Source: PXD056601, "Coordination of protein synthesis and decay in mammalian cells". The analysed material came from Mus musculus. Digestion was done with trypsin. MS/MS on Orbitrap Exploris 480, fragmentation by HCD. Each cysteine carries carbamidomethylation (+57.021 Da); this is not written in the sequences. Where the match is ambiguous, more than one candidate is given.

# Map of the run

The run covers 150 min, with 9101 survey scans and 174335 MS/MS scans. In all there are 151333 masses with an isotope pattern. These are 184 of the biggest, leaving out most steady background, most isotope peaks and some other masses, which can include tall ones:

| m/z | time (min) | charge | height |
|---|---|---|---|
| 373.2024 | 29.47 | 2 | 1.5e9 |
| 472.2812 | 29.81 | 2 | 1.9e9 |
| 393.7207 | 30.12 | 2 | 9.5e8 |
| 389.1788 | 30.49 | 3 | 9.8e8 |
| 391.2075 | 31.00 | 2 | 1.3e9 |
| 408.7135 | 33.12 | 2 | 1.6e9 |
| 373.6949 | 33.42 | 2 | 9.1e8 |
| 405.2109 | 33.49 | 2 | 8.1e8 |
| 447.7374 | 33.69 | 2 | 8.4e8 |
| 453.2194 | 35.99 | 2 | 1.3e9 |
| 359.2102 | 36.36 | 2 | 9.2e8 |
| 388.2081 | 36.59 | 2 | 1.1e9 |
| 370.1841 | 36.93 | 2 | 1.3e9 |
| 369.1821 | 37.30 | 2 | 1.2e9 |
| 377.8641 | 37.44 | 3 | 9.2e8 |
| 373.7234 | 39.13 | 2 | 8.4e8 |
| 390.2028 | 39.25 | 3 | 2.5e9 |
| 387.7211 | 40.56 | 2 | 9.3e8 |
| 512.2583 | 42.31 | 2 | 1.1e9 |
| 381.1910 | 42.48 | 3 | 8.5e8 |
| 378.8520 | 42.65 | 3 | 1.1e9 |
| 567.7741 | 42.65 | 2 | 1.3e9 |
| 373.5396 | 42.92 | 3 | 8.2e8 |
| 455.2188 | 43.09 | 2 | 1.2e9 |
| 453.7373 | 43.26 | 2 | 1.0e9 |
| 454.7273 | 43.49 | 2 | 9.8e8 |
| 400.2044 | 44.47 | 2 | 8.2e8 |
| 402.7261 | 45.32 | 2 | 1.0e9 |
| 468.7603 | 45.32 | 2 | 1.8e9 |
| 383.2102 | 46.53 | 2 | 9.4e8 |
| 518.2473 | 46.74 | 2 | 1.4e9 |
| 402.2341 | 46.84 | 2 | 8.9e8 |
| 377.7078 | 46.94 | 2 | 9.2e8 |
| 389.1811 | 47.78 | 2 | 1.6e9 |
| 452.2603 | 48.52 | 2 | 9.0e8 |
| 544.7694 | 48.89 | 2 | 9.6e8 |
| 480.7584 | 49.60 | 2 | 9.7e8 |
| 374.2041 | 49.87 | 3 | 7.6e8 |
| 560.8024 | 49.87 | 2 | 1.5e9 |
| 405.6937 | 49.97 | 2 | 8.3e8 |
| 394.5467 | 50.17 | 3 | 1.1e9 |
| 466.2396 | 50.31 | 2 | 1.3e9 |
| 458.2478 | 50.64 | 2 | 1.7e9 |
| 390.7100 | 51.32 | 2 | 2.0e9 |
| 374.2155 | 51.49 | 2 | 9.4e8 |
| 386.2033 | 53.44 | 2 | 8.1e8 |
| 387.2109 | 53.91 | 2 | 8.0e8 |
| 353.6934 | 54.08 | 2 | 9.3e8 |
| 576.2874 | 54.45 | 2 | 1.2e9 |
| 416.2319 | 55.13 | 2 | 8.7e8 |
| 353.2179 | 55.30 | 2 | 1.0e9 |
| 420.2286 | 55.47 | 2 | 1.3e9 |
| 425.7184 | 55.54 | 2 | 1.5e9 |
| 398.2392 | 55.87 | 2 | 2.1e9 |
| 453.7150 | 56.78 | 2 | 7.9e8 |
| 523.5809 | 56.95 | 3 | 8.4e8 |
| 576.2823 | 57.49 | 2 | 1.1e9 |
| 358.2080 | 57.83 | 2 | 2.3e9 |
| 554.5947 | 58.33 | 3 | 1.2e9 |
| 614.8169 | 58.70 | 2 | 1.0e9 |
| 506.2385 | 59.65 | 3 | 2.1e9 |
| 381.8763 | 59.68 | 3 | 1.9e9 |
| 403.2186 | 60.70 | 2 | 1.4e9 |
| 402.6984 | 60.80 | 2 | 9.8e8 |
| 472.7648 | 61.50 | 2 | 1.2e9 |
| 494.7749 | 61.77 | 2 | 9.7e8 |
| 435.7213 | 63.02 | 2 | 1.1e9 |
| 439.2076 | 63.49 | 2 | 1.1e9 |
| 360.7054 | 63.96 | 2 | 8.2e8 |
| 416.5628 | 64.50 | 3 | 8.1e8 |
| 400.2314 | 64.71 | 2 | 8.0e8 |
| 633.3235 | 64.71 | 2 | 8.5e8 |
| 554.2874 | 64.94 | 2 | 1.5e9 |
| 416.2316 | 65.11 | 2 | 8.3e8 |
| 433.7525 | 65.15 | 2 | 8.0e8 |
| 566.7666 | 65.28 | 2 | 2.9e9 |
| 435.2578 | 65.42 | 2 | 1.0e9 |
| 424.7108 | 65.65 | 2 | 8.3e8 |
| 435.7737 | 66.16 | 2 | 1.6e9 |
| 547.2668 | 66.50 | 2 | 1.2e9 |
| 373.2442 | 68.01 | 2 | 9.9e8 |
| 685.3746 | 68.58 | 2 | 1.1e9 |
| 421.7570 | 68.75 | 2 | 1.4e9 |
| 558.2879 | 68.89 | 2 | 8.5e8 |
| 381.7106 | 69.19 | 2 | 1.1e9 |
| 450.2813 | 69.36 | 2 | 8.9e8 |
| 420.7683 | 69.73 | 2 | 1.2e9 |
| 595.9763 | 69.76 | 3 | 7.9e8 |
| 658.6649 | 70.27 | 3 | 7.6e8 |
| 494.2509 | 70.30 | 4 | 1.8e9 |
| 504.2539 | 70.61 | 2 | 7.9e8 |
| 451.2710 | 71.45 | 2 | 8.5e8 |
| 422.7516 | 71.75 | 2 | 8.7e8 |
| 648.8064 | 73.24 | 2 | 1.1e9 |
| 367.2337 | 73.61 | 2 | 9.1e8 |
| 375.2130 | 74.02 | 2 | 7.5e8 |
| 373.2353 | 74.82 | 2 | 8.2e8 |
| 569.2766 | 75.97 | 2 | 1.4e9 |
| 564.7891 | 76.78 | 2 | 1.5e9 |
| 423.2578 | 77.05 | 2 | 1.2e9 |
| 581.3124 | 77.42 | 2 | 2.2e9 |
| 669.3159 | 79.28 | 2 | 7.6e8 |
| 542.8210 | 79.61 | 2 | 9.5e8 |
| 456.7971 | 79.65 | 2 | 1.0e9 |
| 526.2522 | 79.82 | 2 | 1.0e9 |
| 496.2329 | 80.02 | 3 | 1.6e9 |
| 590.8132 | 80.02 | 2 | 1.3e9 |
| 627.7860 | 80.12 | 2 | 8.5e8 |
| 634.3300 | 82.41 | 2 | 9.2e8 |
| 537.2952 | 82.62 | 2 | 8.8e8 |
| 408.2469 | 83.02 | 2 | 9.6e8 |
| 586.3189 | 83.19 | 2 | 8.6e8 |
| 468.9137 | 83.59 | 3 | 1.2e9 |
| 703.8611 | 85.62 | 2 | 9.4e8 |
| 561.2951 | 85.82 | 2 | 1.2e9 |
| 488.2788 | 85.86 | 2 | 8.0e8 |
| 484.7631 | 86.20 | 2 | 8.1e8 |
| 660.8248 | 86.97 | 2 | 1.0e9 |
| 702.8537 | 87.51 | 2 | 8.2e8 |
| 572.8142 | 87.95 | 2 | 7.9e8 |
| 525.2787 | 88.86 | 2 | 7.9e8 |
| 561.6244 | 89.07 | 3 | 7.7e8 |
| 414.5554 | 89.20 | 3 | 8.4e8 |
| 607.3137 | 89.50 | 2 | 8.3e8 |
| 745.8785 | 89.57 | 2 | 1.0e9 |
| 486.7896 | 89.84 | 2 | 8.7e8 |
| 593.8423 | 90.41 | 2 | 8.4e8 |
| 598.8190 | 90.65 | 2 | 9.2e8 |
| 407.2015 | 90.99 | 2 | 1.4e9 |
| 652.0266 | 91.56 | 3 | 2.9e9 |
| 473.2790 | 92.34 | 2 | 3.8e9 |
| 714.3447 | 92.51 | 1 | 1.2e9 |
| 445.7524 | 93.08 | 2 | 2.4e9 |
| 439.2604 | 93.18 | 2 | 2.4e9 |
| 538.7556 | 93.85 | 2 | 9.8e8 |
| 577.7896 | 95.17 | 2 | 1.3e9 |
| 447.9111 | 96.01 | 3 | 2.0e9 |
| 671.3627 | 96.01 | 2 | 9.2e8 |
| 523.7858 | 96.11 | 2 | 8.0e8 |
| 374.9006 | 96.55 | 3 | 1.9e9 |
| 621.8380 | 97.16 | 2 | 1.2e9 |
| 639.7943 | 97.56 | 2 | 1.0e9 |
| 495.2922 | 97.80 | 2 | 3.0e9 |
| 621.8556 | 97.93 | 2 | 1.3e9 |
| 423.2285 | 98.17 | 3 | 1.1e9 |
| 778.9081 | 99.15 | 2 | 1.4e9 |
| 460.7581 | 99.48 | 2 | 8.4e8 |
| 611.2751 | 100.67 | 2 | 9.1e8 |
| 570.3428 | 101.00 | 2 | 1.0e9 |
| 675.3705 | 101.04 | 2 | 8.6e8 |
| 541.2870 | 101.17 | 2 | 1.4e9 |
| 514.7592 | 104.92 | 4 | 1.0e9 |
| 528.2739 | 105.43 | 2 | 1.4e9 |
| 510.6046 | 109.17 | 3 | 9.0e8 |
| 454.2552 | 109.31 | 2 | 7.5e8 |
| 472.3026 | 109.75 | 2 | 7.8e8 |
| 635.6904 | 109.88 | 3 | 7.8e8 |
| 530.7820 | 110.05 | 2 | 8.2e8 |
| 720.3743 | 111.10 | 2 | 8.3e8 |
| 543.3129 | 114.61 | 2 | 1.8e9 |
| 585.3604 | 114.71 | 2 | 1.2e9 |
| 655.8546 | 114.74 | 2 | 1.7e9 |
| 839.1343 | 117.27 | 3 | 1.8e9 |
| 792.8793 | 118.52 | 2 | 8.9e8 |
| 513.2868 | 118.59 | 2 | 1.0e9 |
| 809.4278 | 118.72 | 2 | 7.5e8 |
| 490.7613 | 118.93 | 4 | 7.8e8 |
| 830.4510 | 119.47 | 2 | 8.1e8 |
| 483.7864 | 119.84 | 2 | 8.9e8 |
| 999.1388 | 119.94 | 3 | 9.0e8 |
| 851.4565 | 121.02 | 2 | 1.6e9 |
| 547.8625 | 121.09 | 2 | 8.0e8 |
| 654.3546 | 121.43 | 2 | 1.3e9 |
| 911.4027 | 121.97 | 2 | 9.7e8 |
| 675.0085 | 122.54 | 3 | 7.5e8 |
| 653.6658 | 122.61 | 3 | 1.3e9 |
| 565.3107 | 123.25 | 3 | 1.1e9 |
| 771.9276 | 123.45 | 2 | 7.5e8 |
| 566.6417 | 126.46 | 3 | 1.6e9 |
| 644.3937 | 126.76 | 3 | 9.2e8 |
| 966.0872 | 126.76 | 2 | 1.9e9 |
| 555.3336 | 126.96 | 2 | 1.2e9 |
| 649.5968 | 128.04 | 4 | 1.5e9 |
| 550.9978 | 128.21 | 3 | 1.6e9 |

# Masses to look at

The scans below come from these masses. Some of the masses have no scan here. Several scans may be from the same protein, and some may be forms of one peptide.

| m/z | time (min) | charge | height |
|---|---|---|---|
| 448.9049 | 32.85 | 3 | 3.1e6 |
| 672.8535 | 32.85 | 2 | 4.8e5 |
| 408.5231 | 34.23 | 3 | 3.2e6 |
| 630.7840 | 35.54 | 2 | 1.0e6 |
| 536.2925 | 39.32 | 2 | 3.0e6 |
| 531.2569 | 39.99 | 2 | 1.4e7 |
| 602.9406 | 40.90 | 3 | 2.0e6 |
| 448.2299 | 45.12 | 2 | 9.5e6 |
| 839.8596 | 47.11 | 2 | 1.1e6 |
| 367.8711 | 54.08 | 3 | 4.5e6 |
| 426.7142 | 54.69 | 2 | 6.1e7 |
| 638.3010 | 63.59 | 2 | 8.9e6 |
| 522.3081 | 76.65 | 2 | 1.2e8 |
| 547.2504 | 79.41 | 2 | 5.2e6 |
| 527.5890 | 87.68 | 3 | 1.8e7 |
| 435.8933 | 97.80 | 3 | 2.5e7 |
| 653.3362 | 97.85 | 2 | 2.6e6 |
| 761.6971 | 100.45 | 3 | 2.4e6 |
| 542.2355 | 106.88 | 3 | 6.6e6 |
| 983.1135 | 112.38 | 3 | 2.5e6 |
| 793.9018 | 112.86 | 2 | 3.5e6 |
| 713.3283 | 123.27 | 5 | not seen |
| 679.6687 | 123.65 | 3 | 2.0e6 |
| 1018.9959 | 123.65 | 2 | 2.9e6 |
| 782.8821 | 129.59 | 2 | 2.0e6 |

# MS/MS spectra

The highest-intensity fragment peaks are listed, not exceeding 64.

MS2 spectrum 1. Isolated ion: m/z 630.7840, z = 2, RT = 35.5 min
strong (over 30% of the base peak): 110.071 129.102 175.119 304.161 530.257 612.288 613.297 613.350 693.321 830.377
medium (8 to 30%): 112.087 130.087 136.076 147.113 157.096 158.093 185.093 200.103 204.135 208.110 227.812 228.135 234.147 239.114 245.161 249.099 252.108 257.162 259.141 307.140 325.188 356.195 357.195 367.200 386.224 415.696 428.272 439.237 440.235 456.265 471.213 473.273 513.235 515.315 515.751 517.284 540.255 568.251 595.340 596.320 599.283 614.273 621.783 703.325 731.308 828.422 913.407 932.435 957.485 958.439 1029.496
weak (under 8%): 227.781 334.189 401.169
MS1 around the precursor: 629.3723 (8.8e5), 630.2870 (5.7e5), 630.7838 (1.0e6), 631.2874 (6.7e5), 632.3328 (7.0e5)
Assignments: 175.119 y1, 530.257 y4, 693.321 y5, 830.377 y6, 110.071 immonium H, 304.161 y2, 731.308 b7, 158.093 y1-17, 136.076 immonium Y, 958.439 y7, 415.696 y6^2+, 568.251 b6, 471.213 y7-17^2+, 621.783 precursor-18^2+, 540.255 a6, 112.087 immonium R-17, 513.235 y4-17
Top candidate: GSGTQHYPEER
How sure: 0.99
Protein: SAFB-like transcription modulator (Sltm, Q8CH25)

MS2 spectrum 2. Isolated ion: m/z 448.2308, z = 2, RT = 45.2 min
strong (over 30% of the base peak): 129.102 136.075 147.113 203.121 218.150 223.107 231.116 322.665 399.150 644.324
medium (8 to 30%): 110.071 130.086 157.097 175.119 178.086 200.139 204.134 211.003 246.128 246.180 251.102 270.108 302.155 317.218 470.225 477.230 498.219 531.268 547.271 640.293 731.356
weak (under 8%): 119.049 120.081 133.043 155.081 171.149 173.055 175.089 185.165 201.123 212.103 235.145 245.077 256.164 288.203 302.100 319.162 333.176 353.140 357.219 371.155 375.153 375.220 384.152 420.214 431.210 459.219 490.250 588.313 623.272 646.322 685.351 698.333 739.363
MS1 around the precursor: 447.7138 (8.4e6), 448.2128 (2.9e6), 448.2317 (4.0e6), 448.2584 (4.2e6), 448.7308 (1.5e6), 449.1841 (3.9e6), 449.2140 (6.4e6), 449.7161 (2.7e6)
Assignments: 136.075 immonium Y, 129.102 a2, 147.113 y1, 130.086 y1-17, 640.293 y6, 477.230 y5, 157.097 b2, 204.134 y2, 739.363 y7, 623.272 y6-17, 319.162 y3, 459.219 y5-18, 256.164 b3
Top candidate: GVVYGTDGK
How sure: 0.99
Protein: Caspase-8 (Casp8, O89110)
Apparently also in the isolation window: YSPGDEVK, 2+, precursor 447.71. Ions: 246.180 y2, 251.102 b2, 375.220 y3, 490.250 y4, 547.271 y5, 644.324 y6, 731.356 y7

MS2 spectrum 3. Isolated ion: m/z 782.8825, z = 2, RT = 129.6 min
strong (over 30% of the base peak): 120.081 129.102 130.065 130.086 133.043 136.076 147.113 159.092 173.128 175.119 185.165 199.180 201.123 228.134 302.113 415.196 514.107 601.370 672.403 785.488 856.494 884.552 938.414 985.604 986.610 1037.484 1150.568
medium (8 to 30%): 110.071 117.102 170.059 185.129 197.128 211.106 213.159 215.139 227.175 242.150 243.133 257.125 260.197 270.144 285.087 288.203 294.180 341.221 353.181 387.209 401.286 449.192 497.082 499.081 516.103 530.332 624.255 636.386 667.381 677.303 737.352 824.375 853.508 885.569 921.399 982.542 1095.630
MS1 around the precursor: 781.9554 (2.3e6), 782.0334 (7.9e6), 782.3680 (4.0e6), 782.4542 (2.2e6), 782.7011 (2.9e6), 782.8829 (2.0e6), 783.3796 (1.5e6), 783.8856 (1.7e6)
Assignments: 159.092 immonium W, 175.119 y1, 938.414 y7, 1037.484 y8, 302.113 b2, 120.081 immonium F, 415.196 b3, 133.043 immonium C(cam), 1150.568 y9, 449.192 y3, 824.375 y6, 677.303 y5
Top candidate: WDLLVNFLDCNR
How sure: 0.99
Protein: Caspase-8 (Casp8, O89110)

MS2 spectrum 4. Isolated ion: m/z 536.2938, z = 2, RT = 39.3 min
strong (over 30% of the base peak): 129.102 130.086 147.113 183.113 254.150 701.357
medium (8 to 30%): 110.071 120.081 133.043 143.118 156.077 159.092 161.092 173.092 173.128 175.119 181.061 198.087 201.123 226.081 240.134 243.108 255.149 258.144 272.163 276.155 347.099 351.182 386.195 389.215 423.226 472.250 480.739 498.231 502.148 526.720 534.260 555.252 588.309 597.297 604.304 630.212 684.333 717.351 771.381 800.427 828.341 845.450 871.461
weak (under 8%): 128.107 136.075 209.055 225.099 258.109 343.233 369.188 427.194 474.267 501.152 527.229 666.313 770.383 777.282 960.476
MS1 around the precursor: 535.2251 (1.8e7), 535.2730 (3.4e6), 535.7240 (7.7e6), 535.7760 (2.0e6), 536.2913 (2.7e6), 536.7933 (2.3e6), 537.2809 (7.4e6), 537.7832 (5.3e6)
Assignments: 701.357 y6, 254.150 b3-18, 129.102 y1-18, 147.113 y1, 183.113 b2-18, 130.086 y1-17, 258.144 y2-17, 201.123 b2, 173.128 a2, 351.182 y6^2+, 272.163 b3, 684.333 y6-17, 604.304 y5, 871.461 y8, 173.092 int. TA, 389.215 y3, 555.252 int. PSQNQ, 243.108 int. QN, 800.427 y7, 427.194 int. PSQN
Top candidate: VTAVPSQNQK
How sure: 0.99
Protein: Transmembrane protein 214 (Tmem214, Q8BM55)

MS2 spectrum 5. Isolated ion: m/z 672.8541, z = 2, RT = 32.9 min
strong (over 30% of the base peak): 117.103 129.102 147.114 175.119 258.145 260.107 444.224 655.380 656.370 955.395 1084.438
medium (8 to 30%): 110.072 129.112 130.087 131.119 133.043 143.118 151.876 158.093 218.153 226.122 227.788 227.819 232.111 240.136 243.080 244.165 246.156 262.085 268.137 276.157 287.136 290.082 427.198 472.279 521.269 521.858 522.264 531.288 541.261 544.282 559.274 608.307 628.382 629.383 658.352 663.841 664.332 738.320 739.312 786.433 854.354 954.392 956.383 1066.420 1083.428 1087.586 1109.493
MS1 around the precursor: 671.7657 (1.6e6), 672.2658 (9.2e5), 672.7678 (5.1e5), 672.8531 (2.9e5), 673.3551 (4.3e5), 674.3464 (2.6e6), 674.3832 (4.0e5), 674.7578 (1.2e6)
Assignments: 129.102 y1-18, 147.114 y1, 258.145 b2, 276.157 y2, 240.136 b2-18, 472.279 y4, 559.274 b5, 663.841 precursor-18^2+, 658.352 y6, 786.433 y7, 664.332 precursor-17^2+, 544.282 y10^2+, 130.087 y1-17, 541.261 b5-18
Top candidate: KEDSVKGEPVEK
How sure: 0.99
Protein: SAFB-like transcription modulator (Sltm, Q8CH25)

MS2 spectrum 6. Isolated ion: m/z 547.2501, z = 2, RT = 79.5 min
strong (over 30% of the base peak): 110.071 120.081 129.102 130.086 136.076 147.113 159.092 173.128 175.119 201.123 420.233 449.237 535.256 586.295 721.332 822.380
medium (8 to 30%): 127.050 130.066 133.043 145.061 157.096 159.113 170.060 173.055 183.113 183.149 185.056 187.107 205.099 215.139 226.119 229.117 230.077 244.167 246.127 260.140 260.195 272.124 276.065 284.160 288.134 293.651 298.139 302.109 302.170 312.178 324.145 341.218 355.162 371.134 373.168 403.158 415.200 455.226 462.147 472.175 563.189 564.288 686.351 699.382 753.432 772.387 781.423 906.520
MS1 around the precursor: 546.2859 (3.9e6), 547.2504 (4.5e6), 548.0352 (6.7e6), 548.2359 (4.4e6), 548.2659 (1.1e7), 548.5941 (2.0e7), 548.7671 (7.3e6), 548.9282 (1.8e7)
Assignments: 822.380 y6, 721.332 y5, 129.102 y1-18, 147.113 y1, 535.256 y4, 159.092 immonium W, 130.086 y1-17, 462.147 int. WDC, 173.055 b2, 272.124 b3, 373.168 b4, 133.043 immonium C(cam), 260.195 y2, 403.158 int. TWD, 145.061 a2, 355.162 b4-18, 563.189 int. TWDC
Top candidate: GDVTWDCIK
How sure: 0.99
Protein: Transmembrane protein 214 (Tmem214, Q8BM55)
Apparently also in the isolation window: SLTMVEDNEDDDEDGEELLHHHR, 5+, precursor 547.83. Ions: 175.119 y1, 201.123 b2, 302.170 b3, 312.178 y2, 449.237 y3, 586.295 y4, 699.382 y5

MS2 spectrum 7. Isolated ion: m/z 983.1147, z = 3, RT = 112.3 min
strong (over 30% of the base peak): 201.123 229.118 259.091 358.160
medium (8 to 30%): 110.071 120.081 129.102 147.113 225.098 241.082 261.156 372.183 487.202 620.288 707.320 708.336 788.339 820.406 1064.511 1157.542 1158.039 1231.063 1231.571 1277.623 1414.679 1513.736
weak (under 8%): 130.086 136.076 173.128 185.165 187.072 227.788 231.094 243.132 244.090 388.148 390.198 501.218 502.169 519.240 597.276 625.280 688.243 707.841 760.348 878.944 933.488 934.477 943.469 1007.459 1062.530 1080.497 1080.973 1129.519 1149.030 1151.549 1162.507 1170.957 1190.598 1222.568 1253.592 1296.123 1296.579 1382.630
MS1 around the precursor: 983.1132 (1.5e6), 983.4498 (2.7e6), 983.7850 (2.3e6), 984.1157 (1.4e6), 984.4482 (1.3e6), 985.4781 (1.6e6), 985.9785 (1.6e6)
Assignments: 201.123 a2, 229.118 b2, 358.160 b3, 259.091 int. EE, 707.320 y6, 1158.039 y20^2+ isotope, 120.081 immonium F, 110.071 immonium H, 261.156 y2, 1414.679 y12, 487.202 b4, 1231.571 y21^2+ isotope, 129.102 y1-18, 1277.623 y11, 1157.542 y20^2+, 147.113 y1, 820.406 y7, 620.288 y5, 225.098 int. HS, 241.082 int. EE-18, 1064.511 y18^2+, 1231.063 y21^2+, 1513.736 y13, 519.240 y4, 933.488 y8, 390.198 y3, 707.841 y12^2+, 1062.530 y9, 243.132 int. LE, 1149.030 y20-17^2+, 130.086 y1-17, 501.218 int. EEEI, 1190.598 y10, 1222.568 y21-17^2+, 187.072 int. GE
Top candidate: DLEEFGENEEEIVHSQELLSTEENK
How sure: 0.99
Protein: SAFB-like transcription modulator (Sltm, Q8CH25)

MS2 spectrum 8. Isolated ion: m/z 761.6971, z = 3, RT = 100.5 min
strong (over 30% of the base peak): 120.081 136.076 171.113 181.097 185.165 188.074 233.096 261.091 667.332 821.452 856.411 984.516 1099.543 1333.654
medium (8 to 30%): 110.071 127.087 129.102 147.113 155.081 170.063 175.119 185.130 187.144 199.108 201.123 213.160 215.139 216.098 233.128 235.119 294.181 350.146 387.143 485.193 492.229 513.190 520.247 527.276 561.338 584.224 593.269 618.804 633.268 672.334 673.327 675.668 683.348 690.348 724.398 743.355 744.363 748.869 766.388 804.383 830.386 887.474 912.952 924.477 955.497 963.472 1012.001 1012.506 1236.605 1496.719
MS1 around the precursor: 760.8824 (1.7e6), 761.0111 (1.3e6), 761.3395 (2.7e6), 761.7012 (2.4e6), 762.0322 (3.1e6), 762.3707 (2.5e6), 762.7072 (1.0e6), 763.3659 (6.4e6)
Assignments: 1333.654 y11, 821.452 y7, 233.096 a2, 984.516 y8, 667.332 y11^2+, 136.076 immonium Y, 171.113 int. PT-28, 1099.543 y9, 185.165 int. LV-28, 856.411 y14^2+, 181.097 int. PT-18, 261.091 b2, 199.108 int. PT, 618.804 y10^2+, 110.071 immonium H, 213.160 int. LV, 912.952 y15^2+, 963.472 y16^2+, 1012.506 y17^2+ isotope, 175.119 y1, 216.098 int. SQ, 1236.605 y10, 1012.001 y17^2+, 1496.719 y12, 748.869 y12^2+, 804.383 y13-17^2+, 235.119 int. PH, 561.338 y5, 350.146 int. PHD, 690.348 int. PTLSQY, 724.398 y6, 187.144 int. TL-28, 215.139 int. TL, 201.123 int. LS
Top candidate: MEPTLSQYPHDYPYSLVSR
How sure: 0.99
Protein: Transmembrane protein 214 (Tmem214, Q8BM55)

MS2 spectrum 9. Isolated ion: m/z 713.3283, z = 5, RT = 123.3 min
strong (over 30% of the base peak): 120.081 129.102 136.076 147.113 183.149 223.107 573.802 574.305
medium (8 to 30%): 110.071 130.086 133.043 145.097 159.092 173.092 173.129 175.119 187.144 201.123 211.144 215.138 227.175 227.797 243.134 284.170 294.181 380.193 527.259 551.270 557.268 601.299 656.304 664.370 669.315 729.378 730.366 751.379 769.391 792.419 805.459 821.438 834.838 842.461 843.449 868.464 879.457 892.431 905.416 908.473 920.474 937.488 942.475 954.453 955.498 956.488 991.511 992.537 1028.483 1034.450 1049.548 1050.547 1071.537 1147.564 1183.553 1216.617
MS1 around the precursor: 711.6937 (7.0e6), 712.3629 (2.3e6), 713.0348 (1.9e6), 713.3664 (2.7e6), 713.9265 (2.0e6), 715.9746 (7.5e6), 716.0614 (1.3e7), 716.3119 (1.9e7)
Assignments: 136.076 immonium Y, 120.081 immonium F, 147.113 y1, 129.102 y1-18, 769.391 b6, 656.304 b5, 110.071 immonium H, 130.086 y1-17, 215.138 a2, 905.416 y8, 955.498 b8, 133.043 immonium C(cam), 380.193 b3, 284.170 y2, 557.268 y5, 1034.450 y9, 243.134 b2, 937.488 b8-18, 751.379 b6-18, 868.464 b7, 527.259 b4
Top candidate: ELHFEIVSYDDCTANEIHEILEGYQSADHK
How sure: 0.90
Protein: Caspase-8 (Casp8, O89110)

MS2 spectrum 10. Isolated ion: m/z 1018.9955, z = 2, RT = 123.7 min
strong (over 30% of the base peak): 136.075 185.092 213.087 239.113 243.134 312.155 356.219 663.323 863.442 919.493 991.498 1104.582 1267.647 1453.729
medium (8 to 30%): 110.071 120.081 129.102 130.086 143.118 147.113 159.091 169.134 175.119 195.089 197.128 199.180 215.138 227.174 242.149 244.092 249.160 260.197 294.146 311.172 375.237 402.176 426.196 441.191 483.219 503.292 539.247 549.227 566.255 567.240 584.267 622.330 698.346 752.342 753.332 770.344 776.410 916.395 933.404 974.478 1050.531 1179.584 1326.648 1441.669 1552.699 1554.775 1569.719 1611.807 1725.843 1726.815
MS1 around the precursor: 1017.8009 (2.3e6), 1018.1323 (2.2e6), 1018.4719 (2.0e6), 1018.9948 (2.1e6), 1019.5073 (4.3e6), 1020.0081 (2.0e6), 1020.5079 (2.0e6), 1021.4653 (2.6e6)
Assignments: 1267.647 y10, 991.498 y8, 1104.582 y9, 863.442 y7, 1453.729 y11, 136.075 immonium Y, 213.087 b2, 185.092 a2, 663.323 y5, 312.155 b3, 1611.807 y13, 175.119 y1, 1725.843 y14, 169.134 int. PV-28, 294.146 b3-18, 584.267 b6, 483.219 b5, 159.091 immonium W, 426.196 b4, 566.255 b6-18, 776.410 y6, 1554.775 y12, 197.128 int. PV, 311.172 int. PVN, 974.478 y8-17, 375.237 y3, 567.240 b6-17, 242.149 int. IQ, 503.292 y4, 933.404 b8, 770.344 b7, 752.342 b7-18
Top candidate: DPVNGTWYIQSLCQSLR
How sure: 0.99
Protein: Caspase-8 (Casp8, O89110)

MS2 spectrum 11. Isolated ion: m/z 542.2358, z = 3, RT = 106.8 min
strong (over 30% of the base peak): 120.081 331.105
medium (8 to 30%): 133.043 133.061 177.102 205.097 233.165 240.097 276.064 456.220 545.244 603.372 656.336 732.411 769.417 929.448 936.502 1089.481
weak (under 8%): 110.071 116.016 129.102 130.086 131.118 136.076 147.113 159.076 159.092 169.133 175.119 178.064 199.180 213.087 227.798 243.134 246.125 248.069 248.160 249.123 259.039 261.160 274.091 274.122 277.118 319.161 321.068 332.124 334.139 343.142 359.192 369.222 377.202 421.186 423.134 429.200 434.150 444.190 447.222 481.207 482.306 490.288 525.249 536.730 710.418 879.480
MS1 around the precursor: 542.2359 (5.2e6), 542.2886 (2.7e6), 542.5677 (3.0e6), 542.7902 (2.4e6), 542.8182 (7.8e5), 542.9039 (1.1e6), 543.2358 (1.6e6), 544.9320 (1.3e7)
Assignments: 120.081 immonium F, 656.336 y6, 276.064 b2, 133.043 immonium C(cam), 233.165 int. FI-28, 1089.481 y9, 545.244 y9^2+, 929.448 y8, 456.220 y4, 769.417 y7, 147.113 y1, 319.161 y3, 129.102 y1-18, 110.071 immonium H, 321.068 int. CC, 248.069 a2, 434.150 int. ICC, 130.086 y1-17, 423.134 b3, 246.125 int. IC-28, 261.160 int. FI, 274.122 int. IC, 536.730 y9-17^2+
Top candidate: DCFICCILSHGDK
How sure: 0.99
Protein: Caspase-8 (Casp8, O89110)
Apparently also in the isolation window: FGFEIIETK, 2+, precursor 542.29. Ions: 205.097 b2, 248.160 y2, 377.202 y3, 481.207 b4, 490.288 y4, 603.372 y5, 732.411 y6, 879.480 y7, 936.502 y8

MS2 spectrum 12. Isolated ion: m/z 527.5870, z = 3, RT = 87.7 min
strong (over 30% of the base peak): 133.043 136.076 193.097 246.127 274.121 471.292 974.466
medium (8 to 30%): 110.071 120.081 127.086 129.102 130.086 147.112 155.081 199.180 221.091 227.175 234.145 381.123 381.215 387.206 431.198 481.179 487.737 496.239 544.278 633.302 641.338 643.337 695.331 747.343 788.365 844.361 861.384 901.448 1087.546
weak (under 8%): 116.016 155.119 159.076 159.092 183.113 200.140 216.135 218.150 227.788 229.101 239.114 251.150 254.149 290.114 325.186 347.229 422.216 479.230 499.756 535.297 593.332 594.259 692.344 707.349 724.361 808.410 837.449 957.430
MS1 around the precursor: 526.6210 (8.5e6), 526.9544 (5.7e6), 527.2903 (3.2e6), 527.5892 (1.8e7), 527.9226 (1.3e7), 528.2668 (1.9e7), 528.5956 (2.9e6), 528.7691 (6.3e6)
Assignments: 193.097 a2, 136.076 immonium Y, 246.127 int. CL-28, 133.043 immonium C(cam), 274.121 int. CL, 974.466 y8, 861.384 y7, 199.180 int. LI-28, 110.071 immonium H, 147.112 y1, 487.737 y8^2+, 129.102 y1-18, 234.145 y2, 387.206 int. CLI, 633.302 y5, 120.081 immonium F, 130.086 y1-17, 496.239 y4, 1087.546 y9, 227.175 int. LI, 221.091 b2, 544.278 y9^2+, 431.198 y7^2+, 844.361 y7-17, 747.343 y6, 481.179 int. NNHD, 381.215 y3, 381.123 b3, 957.430 y8-17, 479.230 y8-17^2+, 216.135 y2-18
Top candidate: GYCLIINNHDFSK
How sure: 0.99
Protein: Caspase-8 (Casp8, O89110)

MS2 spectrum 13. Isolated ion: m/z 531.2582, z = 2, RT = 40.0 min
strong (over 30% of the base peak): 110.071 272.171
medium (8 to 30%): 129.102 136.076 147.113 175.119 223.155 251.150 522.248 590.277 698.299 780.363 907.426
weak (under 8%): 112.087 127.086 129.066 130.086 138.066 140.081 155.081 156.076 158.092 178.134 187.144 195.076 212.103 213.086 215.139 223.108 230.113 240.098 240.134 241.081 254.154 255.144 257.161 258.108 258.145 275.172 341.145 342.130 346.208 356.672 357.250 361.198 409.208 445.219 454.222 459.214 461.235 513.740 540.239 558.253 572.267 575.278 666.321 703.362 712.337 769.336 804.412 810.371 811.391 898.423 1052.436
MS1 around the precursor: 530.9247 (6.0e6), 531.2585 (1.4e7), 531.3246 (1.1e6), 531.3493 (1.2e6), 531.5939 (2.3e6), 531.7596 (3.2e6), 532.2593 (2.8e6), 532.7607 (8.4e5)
Assignments: 590.277 y5, 129.102 y1-18, 147.113 y1, 522.248 precursor-18^2+, 698.299 b6-18, 804.412 y7, 346.208 y3, 461.235 y4, 130.086 y1-17, 258.145 y2-17, 703.362 y6, 230.113 a2, 769.336 b7-18, 572.267 y5-18, 240.098 b2-18, 341.145 b3-18, 241.081 b2-17, 342.130 b3-17, 257.161 y2-18, 275.172 y2, 258.108 b2
Top candidate: QETIEDAQK
How sure: 0.99
Protein: Caspase-8 (Casp8, O89110)

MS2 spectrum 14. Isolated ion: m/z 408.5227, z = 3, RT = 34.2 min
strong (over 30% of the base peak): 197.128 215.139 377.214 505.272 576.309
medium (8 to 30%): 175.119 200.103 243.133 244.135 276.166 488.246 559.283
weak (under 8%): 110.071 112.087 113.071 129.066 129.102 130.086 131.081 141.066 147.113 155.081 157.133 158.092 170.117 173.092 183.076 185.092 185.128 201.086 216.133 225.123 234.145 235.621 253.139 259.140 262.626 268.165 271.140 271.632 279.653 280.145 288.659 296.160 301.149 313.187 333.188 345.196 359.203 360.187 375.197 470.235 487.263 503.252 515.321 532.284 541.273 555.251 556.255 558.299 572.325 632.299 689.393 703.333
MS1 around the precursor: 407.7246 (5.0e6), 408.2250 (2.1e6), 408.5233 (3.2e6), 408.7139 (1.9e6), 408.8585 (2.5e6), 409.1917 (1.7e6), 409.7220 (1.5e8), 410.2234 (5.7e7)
Assignments: 129.102 y1-18, 147.113 y1, 141.066 b2-18, 130.086 y1-17, 234.145 y2, 131.081 a2, 216.133 y2-18
Top candidate: GTDCDKEALSK
How sure: 0.60
Other possibilities: none of these, 0.40
Protein: Caspase-8 (Casp8, O89110), if the peptide is right

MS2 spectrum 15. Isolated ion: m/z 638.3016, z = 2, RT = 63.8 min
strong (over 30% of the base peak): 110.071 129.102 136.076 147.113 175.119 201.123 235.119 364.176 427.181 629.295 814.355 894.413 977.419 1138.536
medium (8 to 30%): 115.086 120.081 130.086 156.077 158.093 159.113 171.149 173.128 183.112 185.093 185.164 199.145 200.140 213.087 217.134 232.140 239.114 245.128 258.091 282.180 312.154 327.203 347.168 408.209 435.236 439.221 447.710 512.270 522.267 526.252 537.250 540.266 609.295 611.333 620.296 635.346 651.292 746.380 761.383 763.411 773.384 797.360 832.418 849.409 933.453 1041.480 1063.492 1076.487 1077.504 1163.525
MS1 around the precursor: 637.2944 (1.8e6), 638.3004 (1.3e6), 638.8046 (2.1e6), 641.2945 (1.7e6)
Assignments: 175.119 y1, 136.076 immonium Y, 629.295 precursor-18^2+, 522.267 y4, 213.087 b2, 763.411 y6, 185.093 a2, 635.346 y5, 435.236 y3, 158.093 y1-17, 746.380 y6-17
Top candidate: DPDNAQISPYR
How sure: 0.95
Protein: Caspase-8 (Casp8, O89110)
Apparently also in the isolation window: ISVYYNESSSK, 2+, precursor 638.81. Ions: 147.113 y1, 201.123 b2, 408.209 y4, 537.250 y5, 651.292 y6, 814.355 y7, 977.419 y8, 1076.487 y9, 1163.525 y10

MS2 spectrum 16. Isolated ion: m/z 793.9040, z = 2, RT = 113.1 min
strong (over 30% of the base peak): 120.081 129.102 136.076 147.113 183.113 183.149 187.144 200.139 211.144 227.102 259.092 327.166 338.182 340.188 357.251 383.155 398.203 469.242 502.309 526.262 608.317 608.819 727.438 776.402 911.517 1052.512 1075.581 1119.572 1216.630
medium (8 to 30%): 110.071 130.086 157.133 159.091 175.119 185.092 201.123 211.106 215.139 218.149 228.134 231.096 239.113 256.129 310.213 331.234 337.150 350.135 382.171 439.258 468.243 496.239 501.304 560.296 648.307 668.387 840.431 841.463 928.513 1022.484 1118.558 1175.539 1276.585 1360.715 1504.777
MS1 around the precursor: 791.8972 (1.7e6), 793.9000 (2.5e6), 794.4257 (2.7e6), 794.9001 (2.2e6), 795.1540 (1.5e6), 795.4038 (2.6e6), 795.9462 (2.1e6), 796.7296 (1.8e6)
Assignments: 147.113 y1, 129.102 y1-18, 259.092 b2, 608.317 y11^2+, 130.086 y1-17, 1118.558 y10, 231.096 a2
Top candidate: EELPPSVLDEMSLK
How sure: 0.90
Protein: Caspase-8 (Casp8, O89110)

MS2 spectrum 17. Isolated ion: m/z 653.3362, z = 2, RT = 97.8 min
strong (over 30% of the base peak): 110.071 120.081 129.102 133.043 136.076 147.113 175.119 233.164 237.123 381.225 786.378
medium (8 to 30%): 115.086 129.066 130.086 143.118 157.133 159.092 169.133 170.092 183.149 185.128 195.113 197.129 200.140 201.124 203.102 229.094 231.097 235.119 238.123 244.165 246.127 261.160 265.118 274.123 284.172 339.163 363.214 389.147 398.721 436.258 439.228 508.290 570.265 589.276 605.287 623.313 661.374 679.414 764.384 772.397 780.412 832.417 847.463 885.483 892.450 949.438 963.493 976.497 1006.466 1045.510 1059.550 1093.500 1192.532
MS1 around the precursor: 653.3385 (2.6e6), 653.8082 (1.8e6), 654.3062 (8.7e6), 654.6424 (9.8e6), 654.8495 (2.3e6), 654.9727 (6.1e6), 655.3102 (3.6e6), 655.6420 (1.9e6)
Assignments: 120.081 immonium F, 136.076 immonium Y, 381.225 y3, 233.164 a2, 129.102 y1-18, 147.113 y1, 110.071 immonium H, 133.043 immonium C(cam), 130.086 y1-17, 389.147 int. CLD, 772.397 y6, 1045.510 y8, 284.172 y2, 885.483 y7, 261.160 b2, 363.214 y3-18
Top candidate: FLCLDYIPHK
How sure: 0.99
Protein: Caspase-8 (Casp8, O89110)

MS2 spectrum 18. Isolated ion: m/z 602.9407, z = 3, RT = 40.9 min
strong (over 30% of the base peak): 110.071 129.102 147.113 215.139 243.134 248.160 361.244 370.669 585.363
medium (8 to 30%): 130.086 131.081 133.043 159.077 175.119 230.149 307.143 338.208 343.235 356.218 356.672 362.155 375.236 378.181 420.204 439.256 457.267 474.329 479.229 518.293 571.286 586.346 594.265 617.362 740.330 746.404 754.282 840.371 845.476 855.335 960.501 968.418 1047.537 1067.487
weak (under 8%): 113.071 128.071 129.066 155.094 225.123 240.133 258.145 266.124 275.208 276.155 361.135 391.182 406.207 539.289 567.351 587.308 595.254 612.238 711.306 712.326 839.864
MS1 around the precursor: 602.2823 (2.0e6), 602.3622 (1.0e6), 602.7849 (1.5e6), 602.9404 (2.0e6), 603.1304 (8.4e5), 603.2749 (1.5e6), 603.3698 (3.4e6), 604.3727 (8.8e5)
Assignments: 110.071 immonium H, 129.102 y1-18, 370.669 b8^2+, 147.113 y1, 740.330 b8, 968.418 y8, 307.143 y2, 855.335 y7, 130.086 y1-17, 479.229 y4, 420.204 b9^2+, 362.155 b8-17^2+, 133.043 immonium C(cam), 840.371 y16^2+ isotope, 754.282 y6, 378.181 y3, 1067.487 y9, 839.864 y16^2+
Top candidate: KGSGGSEHVLTCDTACK
How sure: 0.99
Protein: Transmembrane protein 214 (Tmem214, Q8BM55)

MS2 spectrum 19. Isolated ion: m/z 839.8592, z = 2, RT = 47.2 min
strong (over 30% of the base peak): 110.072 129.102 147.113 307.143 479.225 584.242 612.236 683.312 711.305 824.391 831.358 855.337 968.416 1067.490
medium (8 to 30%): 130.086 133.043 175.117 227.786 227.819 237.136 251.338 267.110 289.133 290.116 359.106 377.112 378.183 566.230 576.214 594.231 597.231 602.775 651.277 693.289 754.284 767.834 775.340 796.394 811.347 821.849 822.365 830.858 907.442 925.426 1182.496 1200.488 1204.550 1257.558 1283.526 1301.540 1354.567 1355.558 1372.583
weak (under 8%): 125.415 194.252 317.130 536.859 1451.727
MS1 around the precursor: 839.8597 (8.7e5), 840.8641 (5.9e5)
Compared with scan 18, the neutral mass is about 128.10 Da lighter. The peaks in common include scan 18's y1, y2, y3, y4, y6, y7, y8 and y9. Shifted by that mass: that scan's b8 to 612.236 (b7 here).
Assignments: 307.143 y2, 968.416 y8, 711.305 b8, 855.337 y7, 612.236 b7, 1067.490 y9, 479.225 y4, 683.312 a8, 824.391 b9, 584.242 a7, 147.113 y1, 110.072 immonium H, 831.358 precursor-17^2+, 129.102 y1-18, 754.284 y6, 378.183 y3, 602.775 y10^2+, 133.043 immonium C(cam), 1204.550 y10, 1200.488 b12, 830.858 precursor-18^2+, 1372.583 b14, 594.231 b7-18, 693.289 b8-18, 289.133 y2-18, 925.426 b10, 290.116 y2-17, 1301.540 b13, 130.086 y1-17, 767.834 y14^2+, 811.347 y15^2+, 267.110 int. EH, 237.136 int. HV, 1182.496 b12-18, 651.277 b13^2+, 1283.526 b13-18, 1354.567 b14-18, 796.394 a9, 377.112 int. TCD
Top candidate: GSGGSEHVLTCDTACK
How sure: 0.99
Protein: Transmembrane protein 214 (Tmem214, Q8BM55)

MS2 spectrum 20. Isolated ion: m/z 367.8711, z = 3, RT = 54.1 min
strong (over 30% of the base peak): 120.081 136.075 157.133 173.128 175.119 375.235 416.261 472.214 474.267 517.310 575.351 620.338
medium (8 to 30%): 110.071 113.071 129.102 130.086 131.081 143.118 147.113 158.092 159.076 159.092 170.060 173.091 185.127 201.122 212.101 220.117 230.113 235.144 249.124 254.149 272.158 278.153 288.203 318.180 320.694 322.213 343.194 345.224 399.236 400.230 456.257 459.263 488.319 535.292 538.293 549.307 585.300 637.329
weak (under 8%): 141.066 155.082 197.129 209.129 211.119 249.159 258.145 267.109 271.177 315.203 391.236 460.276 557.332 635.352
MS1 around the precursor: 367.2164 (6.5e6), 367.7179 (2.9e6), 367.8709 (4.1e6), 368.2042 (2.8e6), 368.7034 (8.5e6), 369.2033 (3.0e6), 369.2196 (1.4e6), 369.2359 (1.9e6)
Assignments: 472.214 b4, 175.119 y1, 416.261 y3, 517.310 y4, 288.203 y2, 585.300 b5, 399.236 y3-17, 158.092 y1-17, 343.194 int. ITQ, 271.177 y2-17, 211.119 b2-17
Top candidate: AREDITQLR
How sure: 0.99
Protein: Caspase-8 (Casp8, O89110)

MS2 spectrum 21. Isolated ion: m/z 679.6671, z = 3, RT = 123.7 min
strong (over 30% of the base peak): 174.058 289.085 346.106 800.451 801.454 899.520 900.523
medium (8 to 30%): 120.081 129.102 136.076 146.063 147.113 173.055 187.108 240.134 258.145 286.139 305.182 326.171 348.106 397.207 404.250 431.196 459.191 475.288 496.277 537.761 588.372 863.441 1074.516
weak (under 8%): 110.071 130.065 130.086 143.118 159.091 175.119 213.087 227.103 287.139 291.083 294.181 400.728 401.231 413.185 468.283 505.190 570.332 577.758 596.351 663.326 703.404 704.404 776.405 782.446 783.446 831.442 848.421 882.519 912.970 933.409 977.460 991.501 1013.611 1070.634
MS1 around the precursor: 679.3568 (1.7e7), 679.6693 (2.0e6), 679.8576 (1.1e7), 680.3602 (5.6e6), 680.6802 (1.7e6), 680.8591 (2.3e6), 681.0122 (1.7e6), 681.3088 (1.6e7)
Same neutral mass as scan 10, in a different charge state and at about the same time. Shared peaks include that scan's b2, b8, y1, y5, y6, y7 and y8.
Assignments: 136.076 immonium Y, 863.441 y7, 663.326 y5, 213.087 b2, 175.119 y1, 991.501 y8, 159.091 immonium W, 776.405 y6, 933.409 b8
Top candidate: DPVNGTWYIQSLCQSLR
How sure: 0.90
Protein: Caspase-8 (Casp8, O89110)

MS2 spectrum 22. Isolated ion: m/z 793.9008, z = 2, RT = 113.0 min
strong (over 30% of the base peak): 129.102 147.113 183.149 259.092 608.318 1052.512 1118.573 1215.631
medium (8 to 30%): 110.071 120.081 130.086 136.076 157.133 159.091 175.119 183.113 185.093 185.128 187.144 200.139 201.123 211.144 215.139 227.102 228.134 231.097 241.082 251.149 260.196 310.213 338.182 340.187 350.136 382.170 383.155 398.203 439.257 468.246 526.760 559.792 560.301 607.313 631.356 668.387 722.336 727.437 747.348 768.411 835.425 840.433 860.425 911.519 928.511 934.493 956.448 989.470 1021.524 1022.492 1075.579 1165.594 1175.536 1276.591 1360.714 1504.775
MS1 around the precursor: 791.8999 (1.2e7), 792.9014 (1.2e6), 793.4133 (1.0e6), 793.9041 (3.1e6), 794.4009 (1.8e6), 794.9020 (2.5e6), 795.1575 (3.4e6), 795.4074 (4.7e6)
Same precursor as scan 16 and at about the same time. Shared peaks include that scan's b2, y1, y10 and y11^2+.
Assignments: 608.318 y11^2+, 1118.573 y10, 259.092 b2, 1215.631 y11, 129.102 y1-18, 147.113 y1, 559.792 y10^2+, 231.097 a2, 1021.524 y9, 835.425 y7, 130.086 y1-17, 241.082 b2-18, 340.187 int. ELP, 607.313 y5, 722.336 y6, 260.196 y2, 934.493 y8
Top candidate: EELPPSVLDEMSLK
How sure: 0.99
Protein: Caspase-8 (Casp8, O89110)

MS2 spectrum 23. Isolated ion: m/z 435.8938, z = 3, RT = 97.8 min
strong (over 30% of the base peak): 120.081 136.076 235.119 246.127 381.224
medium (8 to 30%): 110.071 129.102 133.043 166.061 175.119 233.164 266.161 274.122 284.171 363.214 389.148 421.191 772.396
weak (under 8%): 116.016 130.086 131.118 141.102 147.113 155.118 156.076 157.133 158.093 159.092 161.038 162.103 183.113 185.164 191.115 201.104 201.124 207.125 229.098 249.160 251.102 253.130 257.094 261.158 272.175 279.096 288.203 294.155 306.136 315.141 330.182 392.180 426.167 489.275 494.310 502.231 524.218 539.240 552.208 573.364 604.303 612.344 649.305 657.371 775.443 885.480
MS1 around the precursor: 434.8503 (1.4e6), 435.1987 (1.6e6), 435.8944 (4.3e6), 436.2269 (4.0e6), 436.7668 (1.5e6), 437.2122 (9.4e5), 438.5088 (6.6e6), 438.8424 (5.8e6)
Same neutral mass as scan 17, at another charge and at about the same time. Shared peaks include that scan's b2, y1, y2, y3, y6 and y7.
Assignments: 120.081 immonium F, 381.224 y3, 235.119 int. PH, 136.076 immonium Y, 246.127 int. LC-28, 389.148 int. CLD, 233.164 a2, 284.171 y2, 133.043 immonium C(cam), 110.071 immonium H, 274.122 int. LC, 421.191 b3, 363.214 y3-18, 129.102 y1-18, 266.161 y2-18, 772.396 y6, 207.125 int. PH-28, 147.113 y1, 261.158 b2, 130.086 y1-17, 657.371 y5, 649.305 b5, 885.480 y7, 494.310 y4, 191.115 y3^2+, 392.180 int. LDY, 279.096 int. DY, 502.231 int. LCLD, 552.208 int. CLDY, 251.102 int. DY-28
Top candidate: FLCLDYIPHK
How sure: 0.99
Protein: Caspase-8 (Casp8, O89110)

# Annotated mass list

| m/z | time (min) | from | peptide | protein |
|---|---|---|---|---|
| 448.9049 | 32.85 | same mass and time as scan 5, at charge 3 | KEDSVKGEPVEK | Sltm |
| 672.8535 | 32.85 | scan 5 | KEDSVKGEPVEK | Sltm |
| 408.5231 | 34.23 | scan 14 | GTDCDKEALSK (uncertain) | Casp8, if the peptide is right |
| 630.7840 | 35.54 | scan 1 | GSGTQHYPEER | Sltm |
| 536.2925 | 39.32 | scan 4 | VTAVPSQNQK | Tmem214 |
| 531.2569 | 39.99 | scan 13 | QETIEDAQK | Casp8 |
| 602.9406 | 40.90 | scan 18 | KGSGGSEHVLTCDTACK | Tmem214 |
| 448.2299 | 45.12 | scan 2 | GVVYGTDGK | Casp8 |
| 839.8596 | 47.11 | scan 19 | GSGGSEHVLTCDTACK | Tmem214 |
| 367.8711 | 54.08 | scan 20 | AREDITQLR | Casp8 |
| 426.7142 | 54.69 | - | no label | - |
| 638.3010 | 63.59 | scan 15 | DPDNAQISPYR | Casp8 |
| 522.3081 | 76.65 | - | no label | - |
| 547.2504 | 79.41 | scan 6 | GDVTWDCIK | Tmem214 |
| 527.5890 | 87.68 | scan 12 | GYCLIINNHDFSK | Casp8 |
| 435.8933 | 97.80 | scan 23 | FLCLDYIPHK | Casp8 |
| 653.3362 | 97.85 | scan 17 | FLCLDYIPHK | Casp8 |
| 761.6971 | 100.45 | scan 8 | MEPTLSQYPHDYPYSLVSR | Tmem214 |
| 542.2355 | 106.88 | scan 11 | DCFICCILSHGDK | Casp8 |
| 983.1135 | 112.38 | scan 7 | DLEEFGENEEEIVHSQELLSTEENK | Sltm |
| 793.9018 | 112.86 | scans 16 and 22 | EELPPSVLDEMSLK | Casp8 |
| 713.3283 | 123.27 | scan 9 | ELHFEIVSYDDCTANEIHEILEGYQSADHK | Casp8 |
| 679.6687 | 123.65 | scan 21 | DPVNGTWYIQSLCQSLR | Casp8 |
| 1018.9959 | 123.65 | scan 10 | DPVNGTWYIQSLCQSLR | Casp8 |
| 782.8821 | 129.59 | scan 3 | WDLLVNFLDCNR | Casp8 |

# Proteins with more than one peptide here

- Scans 1, 5 and 7: 3 peptides of SAFB-like transcription modulator (Sltm, Q8CH25). These scans cover residues 125-149, 308-319 and 938-948 of its 1031 residues.
- Scans 2, 3, 9, 10, 11, 12, 13, 15, 16, 17, 20, 21, 22 and 23: 11 peptides of Caspase-8 (Casp8, O89110). These scans cover residues 24-33, 35-43, 72-83, 92-102, 193-206, 236-257, 278-307, 310-331 and 416-432 of its 480 residues. Scan 14 may belong here too.
- Scans 4, 6, 8, 18 and 19: 5 peptides of Transmembrane protein 214 (Tmem214, Q8BM55). These scans cover residues 95-104, 158-176, 453-469 and 647-655 of its 687 residues.